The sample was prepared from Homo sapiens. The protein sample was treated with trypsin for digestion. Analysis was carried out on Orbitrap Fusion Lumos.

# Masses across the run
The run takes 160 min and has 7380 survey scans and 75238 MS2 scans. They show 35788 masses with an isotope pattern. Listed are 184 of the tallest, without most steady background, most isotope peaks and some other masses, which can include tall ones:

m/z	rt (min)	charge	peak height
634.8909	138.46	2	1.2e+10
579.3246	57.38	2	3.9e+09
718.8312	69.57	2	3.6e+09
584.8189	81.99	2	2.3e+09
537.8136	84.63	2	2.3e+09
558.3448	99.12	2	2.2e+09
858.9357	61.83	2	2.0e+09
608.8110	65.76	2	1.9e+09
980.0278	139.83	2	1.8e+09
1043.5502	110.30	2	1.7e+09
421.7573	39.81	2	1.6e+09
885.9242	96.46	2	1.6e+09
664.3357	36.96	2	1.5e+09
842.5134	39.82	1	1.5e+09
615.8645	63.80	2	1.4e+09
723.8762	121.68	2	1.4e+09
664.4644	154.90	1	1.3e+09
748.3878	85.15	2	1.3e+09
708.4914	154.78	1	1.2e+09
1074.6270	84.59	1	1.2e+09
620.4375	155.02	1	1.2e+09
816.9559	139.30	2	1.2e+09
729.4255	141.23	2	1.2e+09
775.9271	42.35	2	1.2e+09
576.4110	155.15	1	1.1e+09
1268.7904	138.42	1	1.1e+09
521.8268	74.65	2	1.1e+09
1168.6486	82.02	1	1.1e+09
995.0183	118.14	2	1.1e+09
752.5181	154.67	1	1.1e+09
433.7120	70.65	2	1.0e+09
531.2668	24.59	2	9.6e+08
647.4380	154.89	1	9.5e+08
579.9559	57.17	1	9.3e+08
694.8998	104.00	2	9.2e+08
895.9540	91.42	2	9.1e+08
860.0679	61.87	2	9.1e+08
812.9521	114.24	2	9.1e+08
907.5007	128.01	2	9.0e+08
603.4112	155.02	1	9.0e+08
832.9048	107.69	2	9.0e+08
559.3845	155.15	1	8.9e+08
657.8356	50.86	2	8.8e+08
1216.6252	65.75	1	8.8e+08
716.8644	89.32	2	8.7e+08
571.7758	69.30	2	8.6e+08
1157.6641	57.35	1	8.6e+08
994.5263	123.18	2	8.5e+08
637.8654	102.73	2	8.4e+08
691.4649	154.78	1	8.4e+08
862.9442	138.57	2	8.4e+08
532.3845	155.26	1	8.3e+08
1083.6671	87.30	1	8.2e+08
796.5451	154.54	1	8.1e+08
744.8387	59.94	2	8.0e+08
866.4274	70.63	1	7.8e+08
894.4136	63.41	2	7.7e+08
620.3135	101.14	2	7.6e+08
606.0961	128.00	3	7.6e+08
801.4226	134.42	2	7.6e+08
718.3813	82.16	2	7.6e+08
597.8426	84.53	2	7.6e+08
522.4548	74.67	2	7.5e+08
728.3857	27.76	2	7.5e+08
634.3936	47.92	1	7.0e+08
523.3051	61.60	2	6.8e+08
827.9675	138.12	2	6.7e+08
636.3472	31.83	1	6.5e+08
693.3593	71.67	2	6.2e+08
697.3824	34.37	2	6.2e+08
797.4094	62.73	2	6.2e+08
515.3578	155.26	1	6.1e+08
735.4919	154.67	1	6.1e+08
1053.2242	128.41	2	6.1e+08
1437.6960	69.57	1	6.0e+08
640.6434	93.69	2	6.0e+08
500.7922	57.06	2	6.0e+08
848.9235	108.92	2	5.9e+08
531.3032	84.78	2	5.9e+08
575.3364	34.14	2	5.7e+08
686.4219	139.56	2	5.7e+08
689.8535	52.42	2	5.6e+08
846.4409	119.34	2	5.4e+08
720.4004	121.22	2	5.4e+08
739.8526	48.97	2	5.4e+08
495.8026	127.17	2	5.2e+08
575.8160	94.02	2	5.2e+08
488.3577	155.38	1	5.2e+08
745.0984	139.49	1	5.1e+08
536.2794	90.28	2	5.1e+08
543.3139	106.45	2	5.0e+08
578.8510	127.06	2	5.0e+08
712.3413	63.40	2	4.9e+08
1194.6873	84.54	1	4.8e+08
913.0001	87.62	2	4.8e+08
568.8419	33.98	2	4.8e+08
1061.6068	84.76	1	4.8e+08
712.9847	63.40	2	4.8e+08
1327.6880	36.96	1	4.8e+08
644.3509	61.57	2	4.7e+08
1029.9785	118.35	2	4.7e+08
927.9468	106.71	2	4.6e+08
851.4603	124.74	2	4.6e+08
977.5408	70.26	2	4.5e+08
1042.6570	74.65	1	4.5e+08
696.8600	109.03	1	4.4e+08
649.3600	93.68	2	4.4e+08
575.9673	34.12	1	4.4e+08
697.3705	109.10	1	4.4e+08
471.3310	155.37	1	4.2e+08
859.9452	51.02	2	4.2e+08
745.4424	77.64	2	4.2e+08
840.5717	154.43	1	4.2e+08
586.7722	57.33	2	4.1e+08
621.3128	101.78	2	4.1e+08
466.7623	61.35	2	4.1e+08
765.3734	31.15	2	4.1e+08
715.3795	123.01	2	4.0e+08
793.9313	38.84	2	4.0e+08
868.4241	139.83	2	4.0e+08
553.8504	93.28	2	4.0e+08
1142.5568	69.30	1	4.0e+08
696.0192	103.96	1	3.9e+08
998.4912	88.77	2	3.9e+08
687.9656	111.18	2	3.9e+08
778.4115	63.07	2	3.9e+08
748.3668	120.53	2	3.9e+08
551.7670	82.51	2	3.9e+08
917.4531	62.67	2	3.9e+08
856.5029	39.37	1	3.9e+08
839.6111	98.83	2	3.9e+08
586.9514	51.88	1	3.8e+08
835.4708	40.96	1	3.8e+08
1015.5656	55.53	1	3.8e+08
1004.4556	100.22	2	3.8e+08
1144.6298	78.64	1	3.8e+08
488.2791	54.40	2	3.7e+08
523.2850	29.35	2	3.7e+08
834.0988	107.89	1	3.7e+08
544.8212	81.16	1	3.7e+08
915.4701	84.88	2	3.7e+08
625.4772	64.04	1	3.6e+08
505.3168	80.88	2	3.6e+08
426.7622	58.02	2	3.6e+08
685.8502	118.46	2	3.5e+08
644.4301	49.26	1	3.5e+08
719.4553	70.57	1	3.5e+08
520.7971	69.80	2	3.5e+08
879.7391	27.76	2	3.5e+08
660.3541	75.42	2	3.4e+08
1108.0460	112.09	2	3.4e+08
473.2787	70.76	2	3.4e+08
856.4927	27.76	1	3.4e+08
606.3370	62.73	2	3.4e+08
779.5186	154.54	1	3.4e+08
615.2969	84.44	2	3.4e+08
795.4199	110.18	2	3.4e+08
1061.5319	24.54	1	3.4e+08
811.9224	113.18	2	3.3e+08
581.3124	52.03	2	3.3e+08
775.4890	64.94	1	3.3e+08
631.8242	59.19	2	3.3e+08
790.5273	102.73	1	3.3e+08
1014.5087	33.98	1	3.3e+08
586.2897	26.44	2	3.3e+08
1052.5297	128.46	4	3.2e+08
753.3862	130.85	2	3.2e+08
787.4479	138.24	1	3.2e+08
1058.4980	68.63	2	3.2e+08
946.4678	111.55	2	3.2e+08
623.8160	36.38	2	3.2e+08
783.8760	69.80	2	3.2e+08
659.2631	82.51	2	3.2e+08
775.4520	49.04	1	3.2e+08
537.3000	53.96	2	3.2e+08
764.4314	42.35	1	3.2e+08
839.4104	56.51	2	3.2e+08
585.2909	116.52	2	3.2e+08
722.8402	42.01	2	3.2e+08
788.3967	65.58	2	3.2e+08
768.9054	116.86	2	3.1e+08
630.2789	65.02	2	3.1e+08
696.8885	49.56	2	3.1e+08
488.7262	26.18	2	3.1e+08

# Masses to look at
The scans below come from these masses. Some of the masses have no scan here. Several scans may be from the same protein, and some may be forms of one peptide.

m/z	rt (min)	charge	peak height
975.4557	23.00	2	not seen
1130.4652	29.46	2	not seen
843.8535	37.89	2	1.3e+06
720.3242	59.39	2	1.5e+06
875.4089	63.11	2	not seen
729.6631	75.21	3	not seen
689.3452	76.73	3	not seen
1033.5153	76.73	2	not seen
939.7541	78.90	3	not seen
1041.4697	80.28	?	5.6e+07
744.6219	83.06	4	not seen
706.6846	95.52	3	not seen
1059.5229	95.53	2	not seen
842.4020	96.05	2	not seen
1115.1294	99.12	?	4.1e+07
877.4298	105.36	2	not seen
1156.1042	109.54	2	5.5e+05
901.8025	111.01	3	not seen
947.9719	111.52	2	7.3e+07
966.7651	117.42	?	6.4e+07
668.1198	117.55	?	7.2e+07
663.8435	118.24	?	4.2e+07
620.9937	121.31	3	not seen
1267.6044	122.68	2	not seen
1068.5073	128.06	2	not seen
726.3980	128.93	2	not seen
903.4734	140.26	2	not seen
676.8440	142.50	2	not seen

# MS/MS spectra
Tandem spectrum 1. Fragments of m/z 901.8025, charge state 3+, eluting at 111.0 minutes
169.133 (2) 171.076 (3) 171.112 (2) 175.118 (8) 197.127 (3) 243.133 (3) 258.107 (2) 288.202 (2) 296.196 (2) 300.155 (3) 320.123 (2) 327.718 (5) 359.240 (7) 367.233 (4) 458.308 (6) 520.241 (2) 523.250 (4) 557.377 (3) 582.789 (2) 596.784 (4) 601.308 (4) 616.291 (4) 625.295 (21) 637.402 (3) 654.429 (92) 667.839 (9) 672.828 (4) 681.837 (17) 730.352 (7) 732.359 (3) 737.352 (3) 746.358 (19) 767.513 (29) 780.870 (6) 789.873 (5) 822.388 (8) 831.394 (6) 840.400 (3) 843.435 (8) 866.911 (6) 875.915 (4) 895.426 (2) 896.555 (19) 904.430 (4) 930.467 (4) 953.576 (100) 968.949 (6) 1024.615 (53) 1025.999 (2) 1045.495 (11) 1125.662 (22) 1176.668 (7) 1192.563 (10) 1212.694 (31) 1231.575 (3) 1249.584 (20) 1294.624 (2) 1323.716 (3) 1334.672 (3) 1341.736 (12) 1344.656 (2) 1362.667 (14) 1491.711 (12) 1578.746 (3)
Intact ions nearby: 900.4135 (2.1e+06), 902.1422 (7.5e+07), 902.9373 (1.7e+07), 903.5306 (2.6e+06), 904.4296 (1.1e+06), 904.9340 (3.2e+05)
First choice: KTFSHELSDFGLESTAGEIPVVAIR (firm)
From: Protein disulfide-isomerase A3 (PDIA3, P30101)
Fragment ions:
169.133,internal-PV-CO
171.112,internal-GL
175.118,y(1)
197.127,internal-PV
243.133,internal-EL
258.107,internal-AGE
288.202,y(2)
296.196,internal-PVV
300.155,internal-GLE
320.123,internal-DFG
327.718,y(6)++
359.240,y(3)
367.233,internal-PVVA
458.308,y(4)
523.250,b(9)++
557.377,y(5)
596.784,b(10)++
601.308,b(5)
616.291,b(11)-H2O++
625.295,b(11)++
637.402,y(6)-NH3
654.429,y(6)
672.828,b(12)-H2O++
681.837,b(12)++
730.352,b(6)
737.352,b(13)-H2O++
746.358,b(13)++
767.513,y(7)
780.870,b(14)-H2O++
789.873,b(14)++
831.394,b(15)-H2O++
840.400,b(15)++
843.435,b(7)
866.911,b(16)-H2O++
875.915,b(16)++
895.426,b(17)-H2O++
896.555,y(8)
904.430,b(17)++
930.467,b(8)
953.576,y(9)
968.949,b(18)++
1024.615,y(10)
1045.495,b(9)
1125.662,y(11)
1192.563,b(10)
1212.694,y(12)
1231.575,b(11)-H2O
1249.584,b(11)
1323.716,y(13)-H2O
1334.672,a(12)
1341.736,y(13)
1344.656,b(12)-H2O
1362.667,b(12)
1491.711,b(13)
1578.746,b(14)

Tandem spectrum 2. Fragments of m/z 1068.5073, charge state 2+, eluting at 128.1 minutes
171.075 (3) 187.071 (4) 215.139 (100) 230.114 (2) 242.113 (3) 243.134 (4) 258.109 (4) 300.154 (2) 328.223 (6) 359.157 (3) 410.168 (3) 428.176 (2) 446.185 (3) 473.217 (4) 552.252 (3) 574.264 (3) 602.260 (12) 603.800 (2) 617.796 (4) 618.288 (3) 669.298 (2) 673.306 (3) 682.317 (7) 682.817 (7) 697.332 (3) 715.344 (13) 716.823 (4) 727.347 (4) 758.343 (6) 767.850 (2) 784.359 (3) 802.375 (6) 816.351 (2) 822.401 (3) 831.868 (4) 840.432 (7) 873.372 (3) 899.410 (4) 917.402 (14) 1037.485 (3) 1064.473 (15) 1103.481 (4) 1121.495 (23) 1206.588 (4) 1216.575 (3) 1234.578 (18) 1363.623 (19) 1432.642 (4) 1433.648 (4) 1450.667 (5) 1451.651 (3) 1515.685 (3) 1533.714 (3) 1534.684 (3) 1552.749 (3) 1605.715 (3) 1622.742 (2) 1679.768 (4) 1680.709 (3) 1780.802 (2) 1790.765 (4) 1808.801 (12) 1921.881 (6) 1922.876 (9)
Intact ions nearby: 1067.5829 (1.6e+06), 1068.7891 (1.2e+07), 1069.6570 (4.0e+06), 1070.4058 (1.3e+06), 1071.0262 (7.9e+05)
First choice: TFSHELSDFGLESTAGEIPV (firm)
From: Protein disulfide-isomerase A3 (PDIA3, P30101)
Fragment ions:
187.071,internal-GE
215.139,y(2)
230.114,internal-TAG
243.134,internal-EL
258.109,internal-AGE
300.154,internal-GLE
328.223,y(3)
359.157,internal-TAGE
473.217,b(4)
552.252,b(10)-H2O++
574.264,a(5)
602.260,b(5)
617.796,b(11)++
673.306,b(12)-H2O++
682.317,b(12)++
682.817,b(12)++ 13C
697.332,b(6)-H2O
715.344,b(6)
716.823,b(13)-H2O++
784.359,b(7)-H2O
802.375,b(7)
917.402,b(8)
1064.473,b(9)
1103.481,b(10)-H2O
1121.495,b(10)
1206.588,a(11)
1216.575,b(11)-H2O
1234.578,b(11)
1363.623,b(12)
1432.642,b(13)-H2O
1433.648,b(13)-H2O 13C
1450.667,b(13)
1622.742,b(15)
1679.768,b(16)
1780.802,a(17)
1808.801,b(17)
1921.881,b(18)
1922.876,b(18) 13C

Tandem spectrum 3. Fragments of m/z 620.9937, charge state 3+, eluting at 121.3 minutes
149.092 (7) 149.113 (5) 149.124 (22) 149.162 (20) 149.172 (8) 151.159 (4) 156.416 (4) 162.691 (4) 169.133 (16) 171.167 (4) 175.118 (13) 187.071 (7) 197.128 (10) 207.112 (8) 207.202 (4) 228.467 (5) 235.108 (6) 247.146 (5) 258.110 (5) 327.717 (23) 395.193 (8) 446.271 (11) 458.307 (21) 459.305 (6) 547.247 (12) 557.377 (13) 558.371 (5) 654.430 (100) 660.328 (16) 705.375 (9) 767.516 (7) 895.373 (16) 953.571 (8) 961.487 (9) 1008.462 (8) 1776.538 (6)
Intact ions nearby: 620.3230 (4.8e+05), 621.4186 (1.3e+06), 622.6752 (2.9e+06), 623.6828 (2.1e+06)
Relative to scan 1, the neutral mass is about 842.43 Da lighter. Shared peaks include that scan's y(1), y(4), y(5), y(6), y(6)++, y(7) and y(9).
First choice: SDFGLESTAGEIPVVAIR (good)
From: Protein disulfide-isomerase A3 (PDIA3, P30101)
Fragment ions:
169.133,internal-PV-CO
175.118,y(1)
187.071,internal-GE
197.128,internal-PV
327.717,y(6)++
458.307,y(4)
557.377,y(5)
654.430,y(6)
767.516,y(7)
953.571,y(9)

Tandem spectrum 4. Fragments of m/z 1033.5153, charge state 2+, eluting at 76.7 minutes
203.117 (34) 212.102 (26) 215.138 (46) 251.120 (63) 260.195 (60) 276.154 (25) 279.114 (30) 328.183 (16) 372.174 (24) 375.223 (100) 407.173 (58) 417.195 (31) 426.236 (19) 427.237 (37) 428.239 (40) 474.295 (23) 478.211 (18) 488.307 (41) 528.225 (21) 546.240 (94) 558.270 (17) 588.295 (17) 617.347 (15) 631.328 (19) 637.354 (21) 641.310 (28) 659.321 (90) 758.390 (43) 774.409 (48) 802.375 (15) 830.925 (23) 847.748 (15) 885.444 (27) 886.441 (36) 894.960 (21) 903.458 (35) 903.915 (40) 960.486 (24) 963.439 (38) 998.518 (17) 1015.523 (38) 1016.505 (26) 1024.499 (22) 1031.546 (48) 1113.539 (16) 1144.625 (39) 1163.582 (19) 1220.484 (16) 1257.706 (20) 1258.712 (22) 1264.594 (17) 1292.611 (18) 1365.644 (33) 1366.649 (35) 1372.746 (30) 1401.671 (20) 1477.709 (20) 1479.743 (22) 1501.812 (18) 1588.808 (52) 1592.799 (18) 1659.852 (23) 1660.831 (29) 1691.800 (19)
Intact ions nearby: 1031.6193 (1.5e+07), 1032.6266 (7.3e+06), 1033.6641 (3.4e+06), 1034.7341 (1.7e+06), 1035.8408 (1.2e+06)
First choice: FMQASEDLLKEHYVDLK (firm)
From: Isoform 3 of Nucleoside diphosphate kinase B (NME2, P22392-2) (or a close relative)
Fragment ions:
251.120,a(2)
260.195,y(2)
279.114,b(2)
328.183,internal-VDL
375.223,y(3)
407.173,b(3)
474.295,y(4)
478.211,b(4)
637.354,y(5)
774.409,y(6)
885.444,y(7)-H2O
886.441,y(7)-NH3
903.458,y(7)
903.915,b(15)++
1024.499,precursor-H2O++
1031.546,y(8)
1144.625,y(9)
1163.582,b(10)
1257.706,y(10)
1258.712,y(10) 13C
1292.611,b(11)
1372.746,y(11)
1501.812,y(12)
1588.808,y(13)
1659.852,y(14)
1691.800,b(14)

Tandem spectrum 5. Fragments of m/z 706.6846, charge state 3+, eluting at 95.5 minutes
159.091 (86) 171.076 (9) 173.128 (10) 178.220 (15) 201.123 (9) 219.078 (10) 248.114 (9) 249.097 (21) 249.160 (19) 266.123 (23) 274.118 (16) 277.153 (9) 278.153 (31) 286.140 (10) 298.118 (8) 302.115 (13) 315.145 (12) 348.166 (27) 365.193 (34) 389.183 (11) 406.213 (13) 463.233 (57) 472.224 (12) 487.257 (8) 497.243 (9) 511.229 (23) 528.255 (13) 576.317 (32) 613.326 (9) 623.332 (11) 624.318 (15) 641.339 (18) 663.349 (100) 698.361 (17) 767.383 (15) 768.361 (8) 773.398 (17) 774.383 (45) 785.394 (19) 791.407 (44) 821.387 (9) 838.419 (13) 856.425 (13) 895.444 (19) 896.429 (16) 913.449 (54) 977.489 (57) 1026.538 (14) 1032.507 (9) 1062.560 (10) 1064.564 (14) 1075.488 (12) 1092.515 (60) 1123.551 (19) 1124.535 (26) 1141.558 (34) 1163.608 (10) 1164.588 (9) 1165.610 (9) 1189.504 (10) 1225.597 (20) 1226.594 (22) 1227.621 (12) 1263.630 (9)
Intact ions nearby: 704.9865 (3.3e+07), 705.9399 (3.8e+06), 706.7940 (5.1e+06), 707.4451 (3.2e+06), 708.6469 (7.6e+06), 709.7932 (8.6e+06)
First choice: QHVYIGSAGLDWQSLGQMK (firm)
From: Inactive phospholipase D5 (PLD5, Q8N7P1)
Fragment ions:
159.091,immonium W
173.128,internal-SL-CO
201.123,internal-SL
248.114,b(2)-H2O
249.097,b(2)-NH3
249.160,internal-YI-CO
266.123,b(2)
274.118,internal-DW-CO
277.153,internal-YI
278.153,y(2)
286.140,internal-GLD
302.115,internal-DW
315.145,internal-WQ
348.166,b(3)-NH3
365.193,b(3)
389.183,y(3)-NH3
406.213,y(3)
463.233,y(4)
511.229,b(4)-NH3
528.255,b(4)
576.317,y(5)
623.332,b(5)-H2O
624.318,b(5)-NH3
641.339,b(5)
663.349,y(6)
698.361,b(6)
767.383,b(7)-H2O
768.361,b(7)-NH3
773.398,y(7)-H2O
774.383,y(7)-NH3
785.394,b(7)
791.407,y(7)
838.419,b(8)-H2O
856.425,b(8)
895.444,b(9)-H2O
896.429,b(9)-NH3
913.449,b(9)
977.489,y(8)
1026.538,b(10)
1075.488,y(9)-NH3
1092.515,y(9)
1123.551,b(11)-H2O
1124.535,b(11)-NH3
1141.558,b(11)

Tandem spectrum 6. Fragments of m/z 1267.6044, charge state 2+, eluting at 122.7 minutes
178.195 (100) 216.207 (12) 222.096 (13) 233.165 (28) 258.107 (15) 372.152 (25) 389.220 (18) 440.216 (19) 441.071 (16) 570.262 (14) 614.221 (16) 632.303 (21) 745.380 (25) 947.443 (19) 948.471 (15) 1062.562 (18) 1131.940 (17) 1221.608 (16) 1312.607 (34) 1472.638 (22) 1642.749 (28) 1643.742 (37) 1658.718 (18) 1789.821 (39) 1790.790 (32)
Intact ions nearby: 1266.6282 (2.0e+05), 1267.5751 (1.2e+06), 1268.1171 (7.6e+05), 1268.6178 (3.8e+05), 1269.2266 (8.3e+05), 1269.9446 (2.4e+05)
First choice: FIQENIFGIC[+57.0215]PHMTEDNKDLI (good)
From: Protein disulfide-isomerase A3 (PDIA3, P30101)
Fragment ions:
233.165,a(2)
372.152,internal-QEN
389.220,b(3)
632.303,b(5)
745.380,b(6)
1062.562,b(9)
1312.607,y(11)
1472.638,y(12)
1642.749,y(14)
1643.742,y(14) 13C
1789.821,y(15)

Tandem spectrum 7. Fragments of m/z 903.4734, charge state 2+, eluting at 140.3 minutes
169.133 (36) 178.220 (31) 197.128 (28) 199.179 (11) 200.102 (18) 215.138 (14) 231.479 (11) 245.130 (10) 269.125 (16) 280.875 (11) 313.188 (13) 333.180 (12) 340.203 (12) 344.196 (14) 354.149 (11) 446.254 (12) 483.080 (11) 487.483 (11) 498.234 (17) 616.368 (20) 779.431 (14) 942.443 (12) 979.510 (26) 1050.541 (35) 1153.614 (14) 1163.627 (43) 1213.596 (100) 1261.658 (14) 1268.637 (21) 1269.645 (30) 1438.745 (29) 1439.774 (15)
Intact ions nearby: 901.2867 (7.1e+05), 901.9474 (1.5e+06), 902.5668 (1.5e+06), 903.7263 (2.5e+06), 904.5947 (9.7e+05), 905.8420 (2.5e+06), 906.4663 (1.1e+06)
First choice: GNPVFQLAAEYGLLGEK (firm)
From: Peroxisomal N(1)-acetyl-spermine/spermidine oxidase (PAOX, Q6QHF9)
Fragment ions:
269.125,b(3)
313.188,internal-QLA
333.180,y(3)
344.196,internal-PVF
446.254,y(4)
498.234,b(5)-NH3
616.368,y(6)
779.431,y(7)
979.510,y(9)
1050.541,y(10)
1163.627,y(11)
1438.745,y(13)

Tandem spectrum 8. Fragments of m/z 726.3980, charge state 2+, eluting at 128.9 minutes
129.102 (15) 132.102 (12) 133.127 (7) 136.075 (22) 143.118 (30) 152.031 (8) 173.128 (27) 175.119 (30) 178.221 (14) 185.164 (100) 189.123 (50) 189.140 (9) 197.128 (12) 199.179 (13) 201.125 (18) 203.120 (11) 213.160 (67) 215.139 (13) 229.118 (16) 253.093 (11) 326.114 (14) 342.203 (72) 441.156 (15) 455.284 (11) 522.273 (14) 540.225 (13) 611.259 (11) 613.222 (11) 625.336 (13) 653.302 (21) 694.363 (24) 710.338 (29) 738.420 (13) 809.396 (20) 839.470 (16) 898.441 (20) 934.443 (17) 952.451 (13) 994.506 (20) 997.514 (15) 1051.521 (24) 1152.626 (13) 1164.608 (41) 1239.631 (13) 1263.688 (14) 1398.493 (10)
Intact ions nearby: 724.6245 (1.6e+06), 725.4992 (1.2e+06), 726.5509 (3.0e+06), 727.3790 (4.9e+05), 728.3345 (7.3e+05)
First choice: LVEIVGMHDLGVGI (firm)
From: Very long-chain specific acyl-CoA dehydrogenase, mitochondrial (ACADVL, P49748)
Fragment ions:
132.102,y(1)
185.164,a(2)
189.123,y(2)
201.125,internal-VE-CO
213.160,b(2)
229.118,internal-VE
253.093,internal-HD
342.203,b(3)
441.156,internal-GMHD
455.284,b(4)
898.441,y(9)
994.506,b(9)
997.514,y(10)
1164.608,b(11)
1239.631,y(12)
1263.688,b(12)

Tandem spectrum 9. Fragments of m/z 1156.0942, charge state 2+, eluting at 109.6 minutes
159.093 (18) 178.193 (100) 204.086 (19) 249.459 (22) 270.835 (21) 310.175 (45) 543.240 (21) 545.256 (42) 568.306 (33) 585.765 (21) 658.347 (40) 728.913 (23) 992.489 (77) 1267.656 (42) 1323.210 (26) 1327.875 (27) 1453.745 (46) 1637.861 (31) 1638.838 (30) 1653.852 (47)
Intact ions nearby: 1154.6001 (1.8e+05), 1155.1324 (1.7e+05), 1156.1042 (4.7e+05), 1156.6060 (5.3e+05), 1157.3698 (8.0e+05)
First choice: SAEKEISLWFKPEELVDYK (good)
From: Isoform 3 of Nucleoside diphosphate kinase B (NME2, P22392-2) (or a close relative)
Fragment ions:
159.093,immonium W
310.175,y(2)
545.256,b(5)
658.347,b(6)
992.489,y(8)
1267.656,y(10)
1453.745,y(11)
1653.852,y(13)

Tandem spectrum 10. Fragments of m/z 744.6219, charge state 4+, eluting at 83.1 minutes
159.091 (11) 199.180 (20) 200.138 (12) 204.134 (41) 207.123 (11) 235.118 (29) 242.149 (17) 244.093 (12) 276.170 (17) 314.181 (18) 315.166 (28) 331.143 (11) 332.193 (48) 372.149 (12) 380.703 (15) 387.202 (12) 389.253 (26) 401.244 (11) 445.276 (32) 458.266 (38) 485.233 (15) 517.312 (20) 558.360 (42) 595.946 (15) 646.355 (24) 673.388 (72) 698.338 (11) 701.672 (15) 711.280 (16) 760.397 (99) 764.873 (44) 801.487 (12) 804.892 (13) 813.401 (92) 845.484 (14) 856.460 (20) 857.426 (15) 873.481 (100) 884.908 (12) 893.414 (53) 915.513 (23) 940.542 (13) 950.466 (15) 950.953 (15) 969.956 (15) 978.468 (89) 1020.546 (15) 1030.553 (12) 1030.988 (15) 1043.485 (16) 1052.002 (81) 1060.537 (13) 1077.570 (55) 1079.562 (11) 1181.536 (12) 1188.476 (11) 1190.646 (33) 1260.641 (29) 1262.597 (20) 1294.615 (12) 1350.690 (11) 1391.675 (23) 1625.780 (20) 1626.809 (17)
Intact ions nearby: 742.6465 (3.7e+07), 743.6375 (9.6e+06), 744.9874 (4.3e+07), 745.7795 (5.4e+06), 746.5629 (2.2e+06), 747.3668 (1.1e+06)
First choice: KFIQENIFGIC[+57.0215]PHMTEDNKDLIQGK (firm)
From: Protein disulfide-isomerase A3 (PDIA3, P30101)
Fragment ions:
204.134,y(2)
207.123,internal-PH-CO
235.118,internal-PH
242.149,internal-IQ
244.093,internal-EN
276.170,b(2)
314.181,y(3)-H2O
315.166,y(3)-NH3
331.143,internal-GIC[+57.0215]
332.193,y(3)
372.149,internal-QEN
380.703,b(6)++
387.202,y(10)+++
389.253,b(3)
401.244,y(7)++
445.276,y(4)
458.266,y(8)++
485.233,internal-IQEN
517.312,b(4)
558.360,y(5)
595.946,y(15)+++
646.355,b(5)
673.388,y(6)
701.672,y(18)+++
711.280,internal-PHMTED
760.397,b(6)
764.873,y(13)++
801.487,y(7)
804.892,y(14)-NH3++
813.401,y(14)++
845.484,a(7)
856.460,b(7)-NH3
873.481,b(7)
884.908,y(15)-NH3++
893.414,y(15)++
969.956,y(17)-NH3++
978.468,y(17)++
1020.546,b(8)
1030.553,y(9)
1030.988,b(17)++
1043.485,y(18)-NH3++
1052.002,y(18)++
1060.537,b(9)-NH3
1077.570,b(9)
1190.646,b(10)
1260.641,y(11)
1350.690,b(11)
1391.675,y(12)
1625.780,y(14)

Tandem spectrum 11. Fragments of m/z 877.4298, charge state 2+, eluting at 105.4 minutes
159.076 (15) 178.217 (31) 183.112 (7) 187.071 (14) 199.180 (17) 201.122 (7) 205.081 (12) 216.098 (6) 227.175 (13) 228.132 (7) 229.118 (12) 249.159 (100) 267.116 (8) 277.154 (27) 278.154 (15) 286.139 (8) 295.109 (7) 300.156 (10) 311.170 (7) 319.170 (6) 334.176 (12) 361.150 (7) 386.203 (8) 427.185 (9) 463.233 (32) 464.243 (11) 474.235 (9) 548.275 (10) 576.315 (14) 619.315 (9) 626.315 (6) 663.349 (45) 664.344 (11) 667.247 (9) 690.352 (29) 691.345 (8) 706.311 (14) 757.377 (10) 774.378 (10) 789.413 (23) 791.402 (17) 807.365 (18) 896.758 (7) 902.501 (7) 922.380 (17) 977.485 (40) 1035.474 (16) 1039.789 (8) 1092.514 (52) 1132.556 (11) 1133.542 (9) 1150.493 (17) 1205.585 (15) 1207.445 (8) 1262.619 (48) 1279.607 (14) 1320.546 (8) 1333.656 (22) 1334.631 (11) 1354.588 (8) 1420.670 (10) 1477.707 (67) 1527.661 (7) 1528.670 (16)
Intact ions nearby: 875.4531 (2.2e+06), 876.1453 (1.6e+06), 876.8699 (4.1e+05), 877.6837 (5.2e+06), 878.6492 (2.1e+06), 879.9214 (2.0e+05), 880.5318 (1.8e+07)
Against scan 5, this peptide measures about 364.19 Da lighter. Recurring here: scan 5's y(2), y(4), y(5), y(6), y(7), y(8) and y(9). Shifted by that mass: scan 5's b(5) to 277.154 (b(2) here), b(6) to 334.176 (b(3) here).
First choice: YIGSAGLDWQSLGQMK (firm)
From: Inactive phospholipase D5 (PLD5, Q8N7P1)
Fragment ions:
159.076,internal-SA
183.112,internal-SL-H2O
201.122,internal-SL
216.098,internal-QS
229.118,internal-LD
249.159,a(2)
277.154,b(2)
278.154,y(2)
286.139,internal-GLD
334.176,b(3)
386.203,internal-QSLG
463.233,y(4)
474.235,b(5)-H2O
576.315,y(5)
663.349,y(6)
774.378,y(7)-NH3
791.402,y(7)
977.485,y(8)
1092.514,y(9)
1205.585,y(10)
1262.619,y(11)
1333.656,y(12)
1477.707,y(14)

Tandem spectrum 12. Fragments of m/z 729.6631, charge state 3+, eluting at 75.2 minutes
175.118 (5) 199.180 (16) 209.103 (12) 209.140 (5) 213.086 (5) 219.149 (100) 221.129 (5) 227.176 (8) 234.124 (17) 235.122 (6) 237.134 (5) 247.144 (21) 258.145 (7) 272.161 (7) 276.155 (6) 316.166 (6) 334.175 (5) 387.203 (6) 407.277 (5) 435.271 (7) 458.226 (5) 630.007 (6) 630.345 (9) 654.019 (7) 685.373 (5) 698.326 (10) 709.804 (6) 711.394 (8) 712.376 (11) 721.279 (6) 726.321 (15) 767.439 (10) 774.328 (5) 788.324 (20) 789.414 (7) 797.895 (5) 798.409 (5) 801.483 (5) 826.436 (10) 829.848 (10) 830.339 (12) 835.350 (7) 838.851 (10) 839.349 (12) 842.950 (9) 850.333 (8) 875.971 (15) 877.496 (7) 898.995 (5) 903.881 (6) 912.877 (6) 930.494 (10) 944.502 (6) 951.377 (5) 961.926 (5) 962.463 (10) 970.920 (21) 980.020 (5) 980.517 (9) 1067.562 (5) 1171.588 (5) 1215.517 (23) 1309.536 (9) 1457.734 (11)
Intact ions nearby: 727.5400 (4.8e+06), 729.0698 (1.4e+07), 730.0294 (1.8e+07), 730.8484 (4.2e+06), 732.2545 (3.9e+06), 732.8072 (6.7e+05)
First choice: no confident match

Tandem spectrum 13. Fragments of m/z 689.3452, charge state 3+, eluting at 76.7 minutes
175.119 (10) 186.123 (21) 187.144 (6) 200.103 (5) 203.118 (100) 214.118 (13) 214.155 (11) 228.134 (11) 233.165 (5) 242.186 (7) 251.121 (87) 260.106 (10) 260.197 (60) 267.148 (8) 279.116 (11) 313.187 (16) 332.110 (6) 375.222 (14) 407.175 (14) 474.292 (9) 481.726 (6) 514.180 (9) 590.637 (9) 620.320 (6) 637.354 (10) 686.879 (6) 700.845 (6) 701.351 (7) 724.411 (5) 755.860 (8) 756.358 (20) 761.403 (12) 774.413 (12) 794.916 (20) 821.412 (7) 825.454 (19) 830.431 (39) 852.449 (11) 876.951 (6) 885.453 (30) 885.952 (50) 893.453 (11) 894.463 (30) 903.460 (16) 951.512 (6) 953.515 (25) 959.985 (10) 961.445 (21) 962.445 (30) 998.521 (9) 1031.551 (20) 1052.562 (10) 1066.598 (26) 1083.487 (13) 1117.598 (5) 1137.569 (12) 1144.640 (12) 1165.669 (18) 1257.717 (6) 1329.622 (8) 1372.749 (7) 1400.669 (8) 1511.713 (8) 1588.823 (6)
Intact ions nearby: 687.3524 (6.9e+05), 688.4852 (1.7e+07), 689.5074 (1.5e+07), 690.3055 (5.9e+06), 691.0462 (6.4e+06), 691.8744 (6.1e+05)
Same neutral mass as scan 4, in a different charge state and at about the same time. Shared peaks include that scan's y(5), y(6), y(7), y(8), y(9), y(10), y(11) and y(13).
First choice: FMQASEDLLKEHYVDLK (firm)
From: Isoform 3 of Nucleoside diphosphate kinase B (NME2, P22392-2) (or a close relative)
Fragment ions:
200.103,internal-QA
242.186,y(2)-H2O
251.121,a(2)
260.106,internal-MQ
260.197,y(2)
279.116,b(2)
332.110,internal-SED
375.222,y(3)
407.175,b(3)
474.292,y(4)
637.354,y(5)
686.879,y(11)++
774.413,y(6)
794.916,y(13)++
830.431,y(14)++
885.453,y(7)-H2O
885.952,y(15)-NH3++
894.463,y(15)++
903.460,y(7)
959.985,y(16)++
1031.551,y(8)
1144.640,y(9)
1257.717,y(10)
1372.749,y(11)
1588.823,y(13)

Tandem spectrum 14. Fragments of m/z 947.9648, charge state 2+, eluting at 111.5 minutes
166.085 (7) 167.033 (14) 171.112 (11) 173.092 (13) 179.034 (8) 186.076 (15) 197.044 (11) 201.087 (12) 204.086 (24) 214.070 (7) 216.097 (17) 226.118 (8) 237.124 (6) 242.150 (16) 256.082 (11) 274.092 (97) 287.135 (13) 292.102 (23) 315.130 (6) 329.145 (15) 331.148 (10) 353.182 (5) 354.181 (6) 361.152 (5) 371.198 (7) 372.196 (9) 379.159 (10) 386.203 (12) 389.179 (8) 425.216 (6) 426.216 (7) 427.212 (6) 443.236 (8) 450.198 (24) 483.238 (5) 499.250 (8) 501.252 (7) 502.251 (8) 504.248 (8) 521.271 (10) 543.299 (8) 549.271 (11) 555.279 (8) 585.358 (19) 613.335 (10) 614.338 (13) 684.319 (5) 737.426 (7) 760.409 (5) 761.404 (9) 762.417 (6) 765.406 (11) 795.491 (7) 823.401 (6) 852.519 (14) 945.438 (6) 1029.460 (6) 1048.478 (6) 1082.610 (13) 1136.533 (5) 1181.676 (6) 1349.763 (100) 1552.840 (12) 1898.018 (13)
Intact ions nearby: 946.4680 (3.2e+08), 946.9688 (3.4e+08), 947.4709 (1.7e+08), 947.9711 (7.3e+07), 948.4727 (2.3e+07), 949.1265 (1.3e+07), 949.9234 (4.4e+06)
First choice: unassigned

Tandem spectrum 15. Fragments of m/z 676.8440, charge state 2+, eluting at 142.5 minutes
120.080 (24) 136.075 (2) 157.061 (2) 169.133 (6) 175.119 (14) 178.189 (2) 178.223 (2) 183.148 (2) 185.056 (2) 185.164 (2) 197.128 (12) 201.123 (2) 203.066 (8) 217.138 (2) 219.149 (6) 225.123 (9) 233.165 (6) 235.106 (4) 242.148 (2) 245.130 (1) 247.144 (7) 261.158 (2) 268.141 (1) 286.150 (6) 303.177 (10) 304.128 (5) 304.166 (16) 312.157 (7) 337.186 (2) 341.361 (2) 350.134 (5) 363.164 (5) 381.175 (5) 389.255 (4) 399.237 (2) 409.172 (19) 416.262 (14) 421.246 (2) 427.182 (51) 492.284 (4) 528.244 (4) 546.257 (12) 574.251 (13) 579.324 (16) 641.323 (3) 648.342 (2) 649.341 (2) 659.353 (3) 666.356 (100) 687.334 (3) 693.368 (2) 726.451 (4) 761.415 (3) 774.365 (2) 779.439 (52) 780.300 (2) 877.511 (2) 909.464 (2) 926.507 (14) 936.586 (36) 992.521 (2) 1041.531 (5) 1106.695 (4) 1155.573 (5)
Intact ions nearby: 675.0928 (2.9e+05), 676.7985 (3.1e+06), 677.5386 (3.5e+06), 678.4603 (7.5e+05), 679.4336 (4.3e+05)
First choice: [-18.0106]-ELSDFISYLQR (fair)
From: Protein disulfide-isomerase A3 (PDIA3, P30101), if the peptide is right
Fragment ions:
120.080,immonium F
136.075,immonium Y
175.119,y(1)
185.056,internal-SD-H2O
197.128,a(2)
201.123,internal-LS
203.066,internal-SD
225.123,b(2)
233.165,internal-FI-CO
242.148,internal-LQ
261.158,internal-FI
286.150,y(2)-NH3
303.177,y(2)
312.157,b(3)
350.134,internal-SDF
399.237,y(3)-NH3
409.172,b(4)-H2O
416.262,y(3)
427.182,b(4)
546.257,a(5)
574.251,b(5)
579.324,y(4)
648.342,y(5)-H2O
666.356,y(5)
687.334,b(6)
774.365,b(7)
779.439,y(6)
926.507,y(7)
1041.531,y(8)

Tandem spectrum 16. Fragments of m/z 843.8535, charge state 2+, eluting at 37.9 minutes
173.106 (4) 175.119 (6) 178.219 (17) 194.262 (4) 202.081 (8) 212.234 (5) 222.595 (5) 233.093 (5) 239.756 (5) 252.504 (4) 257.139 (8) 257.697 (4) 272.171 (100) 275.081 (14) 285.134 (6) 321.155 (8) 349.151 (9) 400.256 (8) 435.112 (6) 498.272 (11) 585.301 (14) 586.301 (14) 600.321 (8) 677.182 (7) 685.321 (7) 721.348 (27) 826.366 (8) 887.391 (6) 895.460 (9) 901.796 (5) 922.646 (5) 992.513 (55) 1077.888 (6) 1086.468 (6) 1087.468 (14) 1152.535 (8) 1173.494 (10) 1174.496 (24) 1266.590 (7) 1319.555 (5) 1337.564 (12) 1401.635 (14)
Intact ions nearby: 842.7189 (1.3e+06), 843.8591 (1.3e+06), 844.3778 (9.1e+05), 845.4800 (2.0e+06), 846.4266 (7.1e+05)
First choice: EMC[+57.0215]NC[+57.0215]PPLSNPDPR (firm)
From: Metalloendopeptidase OMA1, mitochondrial (OMA1, Q96E52)
Fragment ions:
175.119,y(1)
233.093,a(2)
272.171,y(2)
275.081,internal-C[+57.0215]N
435.112,internal-C[+57.0215]NC[+57.0215]
677.182,b(5)-H2O
685.321,y(6)
895.460,y(8)
992.513,y(9)
1152.535,y(10)
1266.590,y(11)
Likely co-fragmented peptide: SGGFYSAEDADSPPER (2+, m/z 842.86): b(3) 202.081, b(4) 349.151, y(5) 585.301, y(10) 1086.468, y(11) 1173.494

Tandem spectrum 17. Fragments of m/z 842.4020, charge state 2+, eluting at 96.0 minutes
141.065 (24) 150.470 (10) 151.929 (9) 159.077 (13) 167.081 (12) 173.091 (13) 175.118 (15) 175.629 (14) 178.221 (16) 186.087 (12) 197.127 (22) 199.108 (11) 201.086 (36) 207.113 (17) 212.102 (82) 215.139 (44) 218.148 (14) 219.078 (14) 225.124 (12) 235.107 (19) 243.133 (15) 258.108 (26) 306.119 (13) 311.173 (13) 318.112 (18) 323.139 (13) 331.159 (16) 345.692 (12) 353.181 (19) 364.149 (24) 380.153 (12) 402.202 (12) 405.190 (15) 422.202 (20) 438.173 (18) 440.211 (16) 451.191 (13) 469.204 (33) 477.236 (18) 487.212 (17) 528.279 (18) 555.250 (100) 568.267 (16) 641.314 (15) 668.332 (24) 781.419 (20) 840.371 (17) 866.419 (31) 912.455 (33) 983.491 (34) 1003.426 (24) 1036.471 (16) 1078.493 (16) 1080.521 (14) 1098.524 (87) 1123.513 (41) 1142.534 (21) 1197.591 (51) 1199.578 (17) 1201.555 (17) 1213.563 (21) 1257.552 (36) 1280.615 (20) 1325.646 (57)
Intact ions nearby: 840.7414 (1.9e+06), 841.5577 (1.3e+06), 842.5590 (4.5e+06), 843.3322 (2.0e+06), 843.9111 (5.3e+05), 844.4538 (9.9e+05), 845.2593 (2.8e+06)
First choice: GTAEGAVDAMLLHGQDV (firm)
From: ER membrane protein complex subunit 1 (EMC1, Q8N766)
Fragment ions:
141.065,b(2)-H2O
159.077,b(2)
173.091,internal-TA
186.087,internal-GQ
201.086,internal-AE
212.102,b(3)-H2O
258.108,internal-AEG
318.112,internal-DAM
438.173,internal-HGQD
469.204,b(6)-H2O
487.212,b(6)
555.250,y(5)
568.267,b(7)-H2O
668.332,y(6)
781.419,y(7)
912.455,y(8)
983.491,y(9)
1080.521,y(10)-H2O
1098.524,y(10)
1197.591,y(11)
1325.646,y(13)

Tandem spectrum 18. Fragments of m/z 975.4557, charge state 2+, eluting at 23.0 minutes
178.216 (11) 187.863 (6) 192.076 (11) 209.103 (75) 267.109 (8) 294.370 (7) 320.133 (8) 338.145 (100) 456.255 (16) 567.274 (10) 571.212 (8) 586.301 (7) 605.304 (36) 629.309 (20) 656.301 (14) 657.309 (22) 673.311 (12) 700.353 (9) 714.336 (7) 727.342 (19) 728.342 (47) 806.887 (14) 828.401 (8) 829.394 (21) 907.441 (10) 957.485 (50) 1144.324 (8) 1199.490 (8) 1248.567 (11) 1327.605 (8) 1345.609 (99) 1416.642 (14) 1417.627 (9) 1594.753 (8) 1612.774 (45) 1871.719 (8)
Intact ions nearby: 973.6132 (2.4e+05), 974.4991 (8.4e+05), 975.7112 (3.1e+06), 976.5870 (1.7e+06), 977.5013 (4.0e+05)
First choice: AHEPVAPPEDKESESEAK (good)
From: Phosphatidate cytidylyltransferase 2 (CDS2, O95674)
Fragment ions:
209.103,b(2)
267.109,internal-HE
320.133,b(3)-H2O
338.145,b(3)
567.274,internal-PPEDK
586.301,b(11)++
605.304,b(6)
673.311,y(12)++
806.887,y(15)++
907.441,y(8)
1248.567,y(11)
1327.605,y(12)-H2O
1345.609,y(12)
1416.642,y(13)
1594.753,y(15)-H2O
1612.774,y(15)

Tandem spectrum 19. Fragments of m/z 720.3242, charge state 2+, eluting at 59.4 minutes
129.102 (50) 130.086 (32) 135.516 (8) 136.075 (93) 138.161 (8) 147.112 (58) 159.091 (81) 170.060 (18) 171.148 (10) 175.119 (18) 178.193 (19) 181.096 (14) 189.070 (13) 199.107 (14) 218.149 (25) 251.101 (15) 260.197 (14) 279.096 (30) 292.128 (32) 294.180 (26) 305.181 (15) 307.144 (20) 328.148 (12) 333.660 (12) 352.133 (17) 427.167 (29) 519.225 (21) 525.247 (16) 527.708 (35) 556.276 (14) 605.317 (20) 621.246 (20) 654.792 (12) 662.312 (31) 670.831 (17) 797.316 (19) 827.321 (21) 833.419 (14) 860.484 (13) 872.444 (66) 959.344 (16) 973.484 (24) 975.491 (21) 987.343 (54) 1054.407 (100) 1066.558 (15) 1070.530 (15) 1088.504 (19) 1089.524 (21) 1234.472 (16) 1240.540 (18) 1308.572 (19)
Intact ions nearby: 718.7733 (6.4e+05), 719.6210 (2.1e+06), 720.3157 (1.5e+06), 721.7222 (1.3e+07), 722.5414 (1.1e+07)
First choice: MGYDTPLHFAC[+57.0215]K (firm)
From: Ankyrin repeat and LEM domain-containing protein 2 (ANKLE2, Q86XL3)
Fragment ions:
129.102,y(1)-H2O
130.086,y(1)-NH3
136.075,immonium Y
147.112,y(1)
189.070,b(2)
307.144,y(2)
352.133,b(3)
525.247,y(4)
662.312,y(5)
872.444,y(7)
973.484,y(8)
1088.504,y(9)

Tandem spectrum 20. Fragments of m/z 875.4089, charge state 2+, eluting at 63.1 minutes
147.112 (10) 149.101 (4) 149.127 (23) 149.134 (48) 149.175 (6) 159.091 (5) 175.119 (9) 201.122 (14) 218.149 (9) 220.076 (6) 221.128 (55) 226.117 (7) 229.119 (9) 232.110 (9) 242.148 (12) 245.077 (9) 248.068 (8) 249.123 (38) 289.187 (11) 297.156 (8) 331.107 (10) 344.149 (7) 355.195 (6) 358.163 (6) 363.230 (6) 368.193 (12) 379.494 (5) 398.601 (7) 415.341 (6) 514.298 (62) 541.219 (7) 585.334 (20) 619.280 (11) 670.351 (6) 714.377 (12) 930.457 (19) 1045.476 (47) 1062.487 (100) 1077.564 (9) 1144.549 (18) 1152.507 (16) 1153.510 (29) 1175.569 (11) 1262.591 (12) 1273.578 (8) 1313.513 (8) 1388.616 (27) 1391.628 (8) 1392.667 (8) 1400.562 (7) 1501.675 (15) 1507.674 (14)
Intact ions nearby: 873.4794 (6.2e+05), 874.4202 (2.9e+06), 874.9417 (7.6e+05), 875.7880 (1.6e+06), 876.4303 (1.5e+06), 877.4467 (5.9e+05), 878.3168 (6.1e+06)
First choice: TFIDEVDSEEAPQAAK (firm)
From: Taperin (TPRN, Q4KMQ1)
Fragment ions:
147.112,y(1)
201.122,y(2)-NH3
218.149,y(2)
221.128,a(2)
226.117,internal-PQ
229.119,internal-ID
245.077,internal-DE
249.123,b(2)
289.187,y(3)
297.156,internal-APQ
358.163,internal-IDE
368.193,internal-APQA
514.298,y(5)
585.334,y(6)
714.377,y(7)
930.457,y(9)
1045.476,y(10)
1144.549,y(11)
1273.578,y(12)
1388.616,y(13)

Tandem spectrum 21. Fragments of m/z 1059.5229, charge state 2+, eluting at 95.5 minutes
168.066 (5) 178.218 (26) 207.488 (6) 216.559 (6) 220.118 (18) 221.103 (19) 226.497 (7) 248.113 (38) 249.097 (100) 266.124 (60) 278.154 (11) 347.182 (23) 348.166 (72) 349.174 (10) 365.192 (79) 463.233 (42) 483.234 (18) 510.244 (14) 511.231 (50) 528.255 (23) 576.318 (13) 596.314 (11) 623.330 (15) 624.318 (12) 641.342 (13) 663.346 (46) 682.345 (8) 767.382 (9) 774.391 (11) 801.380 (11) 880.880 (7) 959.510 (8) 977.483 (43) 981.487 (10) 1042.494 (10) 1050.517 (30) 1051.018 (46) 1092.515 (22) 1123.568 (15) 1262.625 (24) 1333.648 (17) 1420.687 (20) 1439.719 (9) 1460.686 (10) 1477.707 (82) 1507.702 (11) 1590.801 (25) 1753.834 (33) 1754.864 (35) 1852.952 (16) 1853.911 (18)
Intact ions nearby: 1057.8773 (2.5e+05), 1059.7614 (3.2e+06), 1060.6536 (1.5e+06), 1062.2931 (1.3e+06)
Same neutral mass as scan 5, in a different charge state and at about the same time. Recurring here: scan 5's b(4), b(5), y(2), y(4), y(5), y(6), y(8) and y(9).
First choice: QHVYIGSAGLDWQSLGQMK (firm)
From: Inactive phospholipase D5 (PLD5, Q8N7P1)
Fragment ions:
248.113,b(2)-H2O
249.097,b(2)-NH3
266.124,b(2)
278.154,y(2)
347.182,b(3)-H2O
348.166,b(3)-NH3
365.192,b(3)
463.233,y(4)
510.244,b(4)-H2O
511.231,b(4)-NH3
528.255,b(4)
576.318,y(5)
623.330,b(5)-H2O
624.318,b(5)-NH3
641.342,b(5)
663.346,y(6)
767.382,b(7)-H2O
774.391,y(7)-NH3
977.483,y(8)
1050.517,precursor-H2O++
1051.018,precursor-NH3++
1092.515,y(9)
1123.568,b(11)-H2O
1262.625,y(11)
1333.648,y(12)
1420.687,y(13)
1460.686,y(14)-NH3
1477.707,y(14)
1590.801,y(15)
1753.834,y(16)
1852.952,y(17)

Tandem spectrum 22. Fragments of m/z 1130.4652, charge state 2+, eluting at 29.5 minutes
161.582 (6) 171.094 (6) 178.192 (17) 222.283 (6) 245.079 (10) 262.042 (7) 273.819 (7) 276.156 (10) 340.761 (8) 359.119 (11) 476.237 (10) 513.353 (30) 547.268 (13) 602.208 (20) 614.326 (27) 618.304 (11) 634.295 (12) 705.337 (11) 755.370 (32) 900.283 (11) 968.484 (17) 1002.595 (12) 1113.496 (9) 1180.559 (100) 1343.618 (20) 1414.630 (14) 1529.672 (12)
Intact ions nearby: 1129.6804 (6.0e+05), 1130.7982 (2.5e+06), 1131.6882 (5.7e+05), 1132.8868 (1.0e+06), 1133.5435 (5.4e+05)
First choice: DENNEEDAYPDNVHAAAEEK (firm)
From: Cationic amino acid transporter 2 (SLC7A2, P52569)
Fragment ions:
245.079,b(2)
276.156,y(2)
359.119,b(3)
476.237,y(4)
547.268,y(5)
602.208,b(5)
618.304,y(6)
634.295,internal-PDNVHA
755.370,y(7)
900.283,b(8)-NH3
968.484,y(9)
1180.559,y(11)
1343.618,y(12)
1529.672,y(14)

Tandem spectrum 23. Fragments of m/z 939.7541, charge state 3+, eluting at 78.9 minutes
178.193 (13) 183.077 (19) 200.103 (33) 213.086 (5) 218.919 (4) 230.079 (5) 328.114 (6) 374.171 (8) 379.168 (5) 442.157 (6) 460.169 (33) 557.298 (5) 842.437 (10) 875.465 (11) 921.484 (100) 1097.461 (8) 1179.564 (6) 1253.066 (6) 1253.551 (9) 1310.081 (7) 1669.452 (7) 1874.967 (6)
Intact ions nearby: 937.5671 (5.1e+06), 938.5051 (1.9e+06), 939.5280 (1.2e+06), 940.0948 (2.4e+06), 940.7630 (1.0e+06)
First choice: DPC[+57.0215]QKQAC[+57.0215]EIQKC[+57.0215]LQANSYMESK picked at isotope +1 (tentative)
From: Cx9C motif-containing protein 4 (CMC4, P56277), if the peptide is right
Fragment ions:
213.086,b(2)
379.168,b(6)++

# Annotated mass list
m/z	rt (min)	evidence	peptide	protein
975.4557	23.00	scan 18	AHEPVAPPEDKESESEAK	CDS2
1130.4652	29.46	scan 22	DENNEEDAYPDNVHAAAEEK	SLC7A2
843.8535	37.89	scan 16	EMC[+57.0215]NC[+57.0215]PPLSNPDPR	OMA1
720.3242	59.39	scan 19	MGYDTPLHFAC[+57.0215]K	ANKLE2
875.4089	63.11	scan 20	TFIDEVDSEEAPQAAK	TPRN
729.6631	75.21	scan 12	unknown	-
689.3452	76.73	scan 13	FMQASEDLLKEHYVDLK	NME2 (or a close relative)
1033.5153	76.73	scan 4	FMQASEDLLKEHYVDLK	NME2 (or a close relative)
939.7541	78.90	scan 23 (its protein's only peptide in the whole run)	DPC[+57.0215]QKQAC[+57.0215]EIQKC[+57.0215]LQANSYMESK picked at isotope +1 (only a guess)	CMC4, if the peptide is right (rests on one peptide)
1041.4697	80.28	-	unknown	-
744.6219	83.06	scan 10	KFIQENIFGIC[+57.0215]PHMTEDNKDLIQGK	PDIA3
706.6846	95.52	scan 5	QHVYIGSAGLDWQSLGQMK	PLD5
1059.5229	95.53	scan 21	QHVYIGSAGLDWQSLGQMK	PLD5
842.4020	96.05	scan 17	GTAEGAVDAMLLHGQDV	EMC1
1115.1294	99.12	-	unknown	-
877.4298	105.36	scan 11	YIGSAGLDWQSLGQMK	PLD5
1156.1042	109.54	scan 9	SAEKEISLWFKPEELVDYK	NME2 (or a close relative)
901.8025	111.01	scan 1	KTFSHELSDFGLESTAGEIPVVAIR	PDIA3
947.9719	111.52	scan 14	unknown	-
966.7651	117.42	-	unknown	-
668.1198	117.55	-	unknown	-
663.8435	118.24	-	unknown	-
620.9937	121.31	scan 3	SDFGLESTAGEIPVVAIR	PDIA3
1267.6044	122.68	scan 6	FIQENIFGIC[+57.0215]PHMTEDNKDLI	PDIA3
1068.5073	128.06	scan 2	TFSHELSDFGLESTAGEIPV	PDIA3
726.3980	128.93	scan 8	LVEIVGMHDLGVGI	ACADVL
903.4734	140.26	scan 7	GNPVFQLAAEYGLLGEK	PAOX
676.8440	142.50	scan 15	[-18.0106]-ELSDFISYLQR (uncertain)	PDIA3, if the peptide is right

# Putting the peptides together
- Scans 1, 2, 3, 6 and 10: 5 peptides of Protein disulfide-isomerase A3 (PDIA3, P30101). These scans cover residues 234-258 and 305-329 of its 505 residues. Scan 15 may belong here too.
- Scans 4, 9 and 13: 2 peptides of Isoform 3 of Nucleoside diphosphate kinase B (NME2, P22392-2). These scans cover residues 40-56 and 240-258 of its 267 residues. Each could also come from a close relative.
- Scans 5, 11 and 21: 2 peptides of Inactive phospholipase D5 (PLD5, Q8N7P1). These scans cover residues 229-247 of its 536 residues.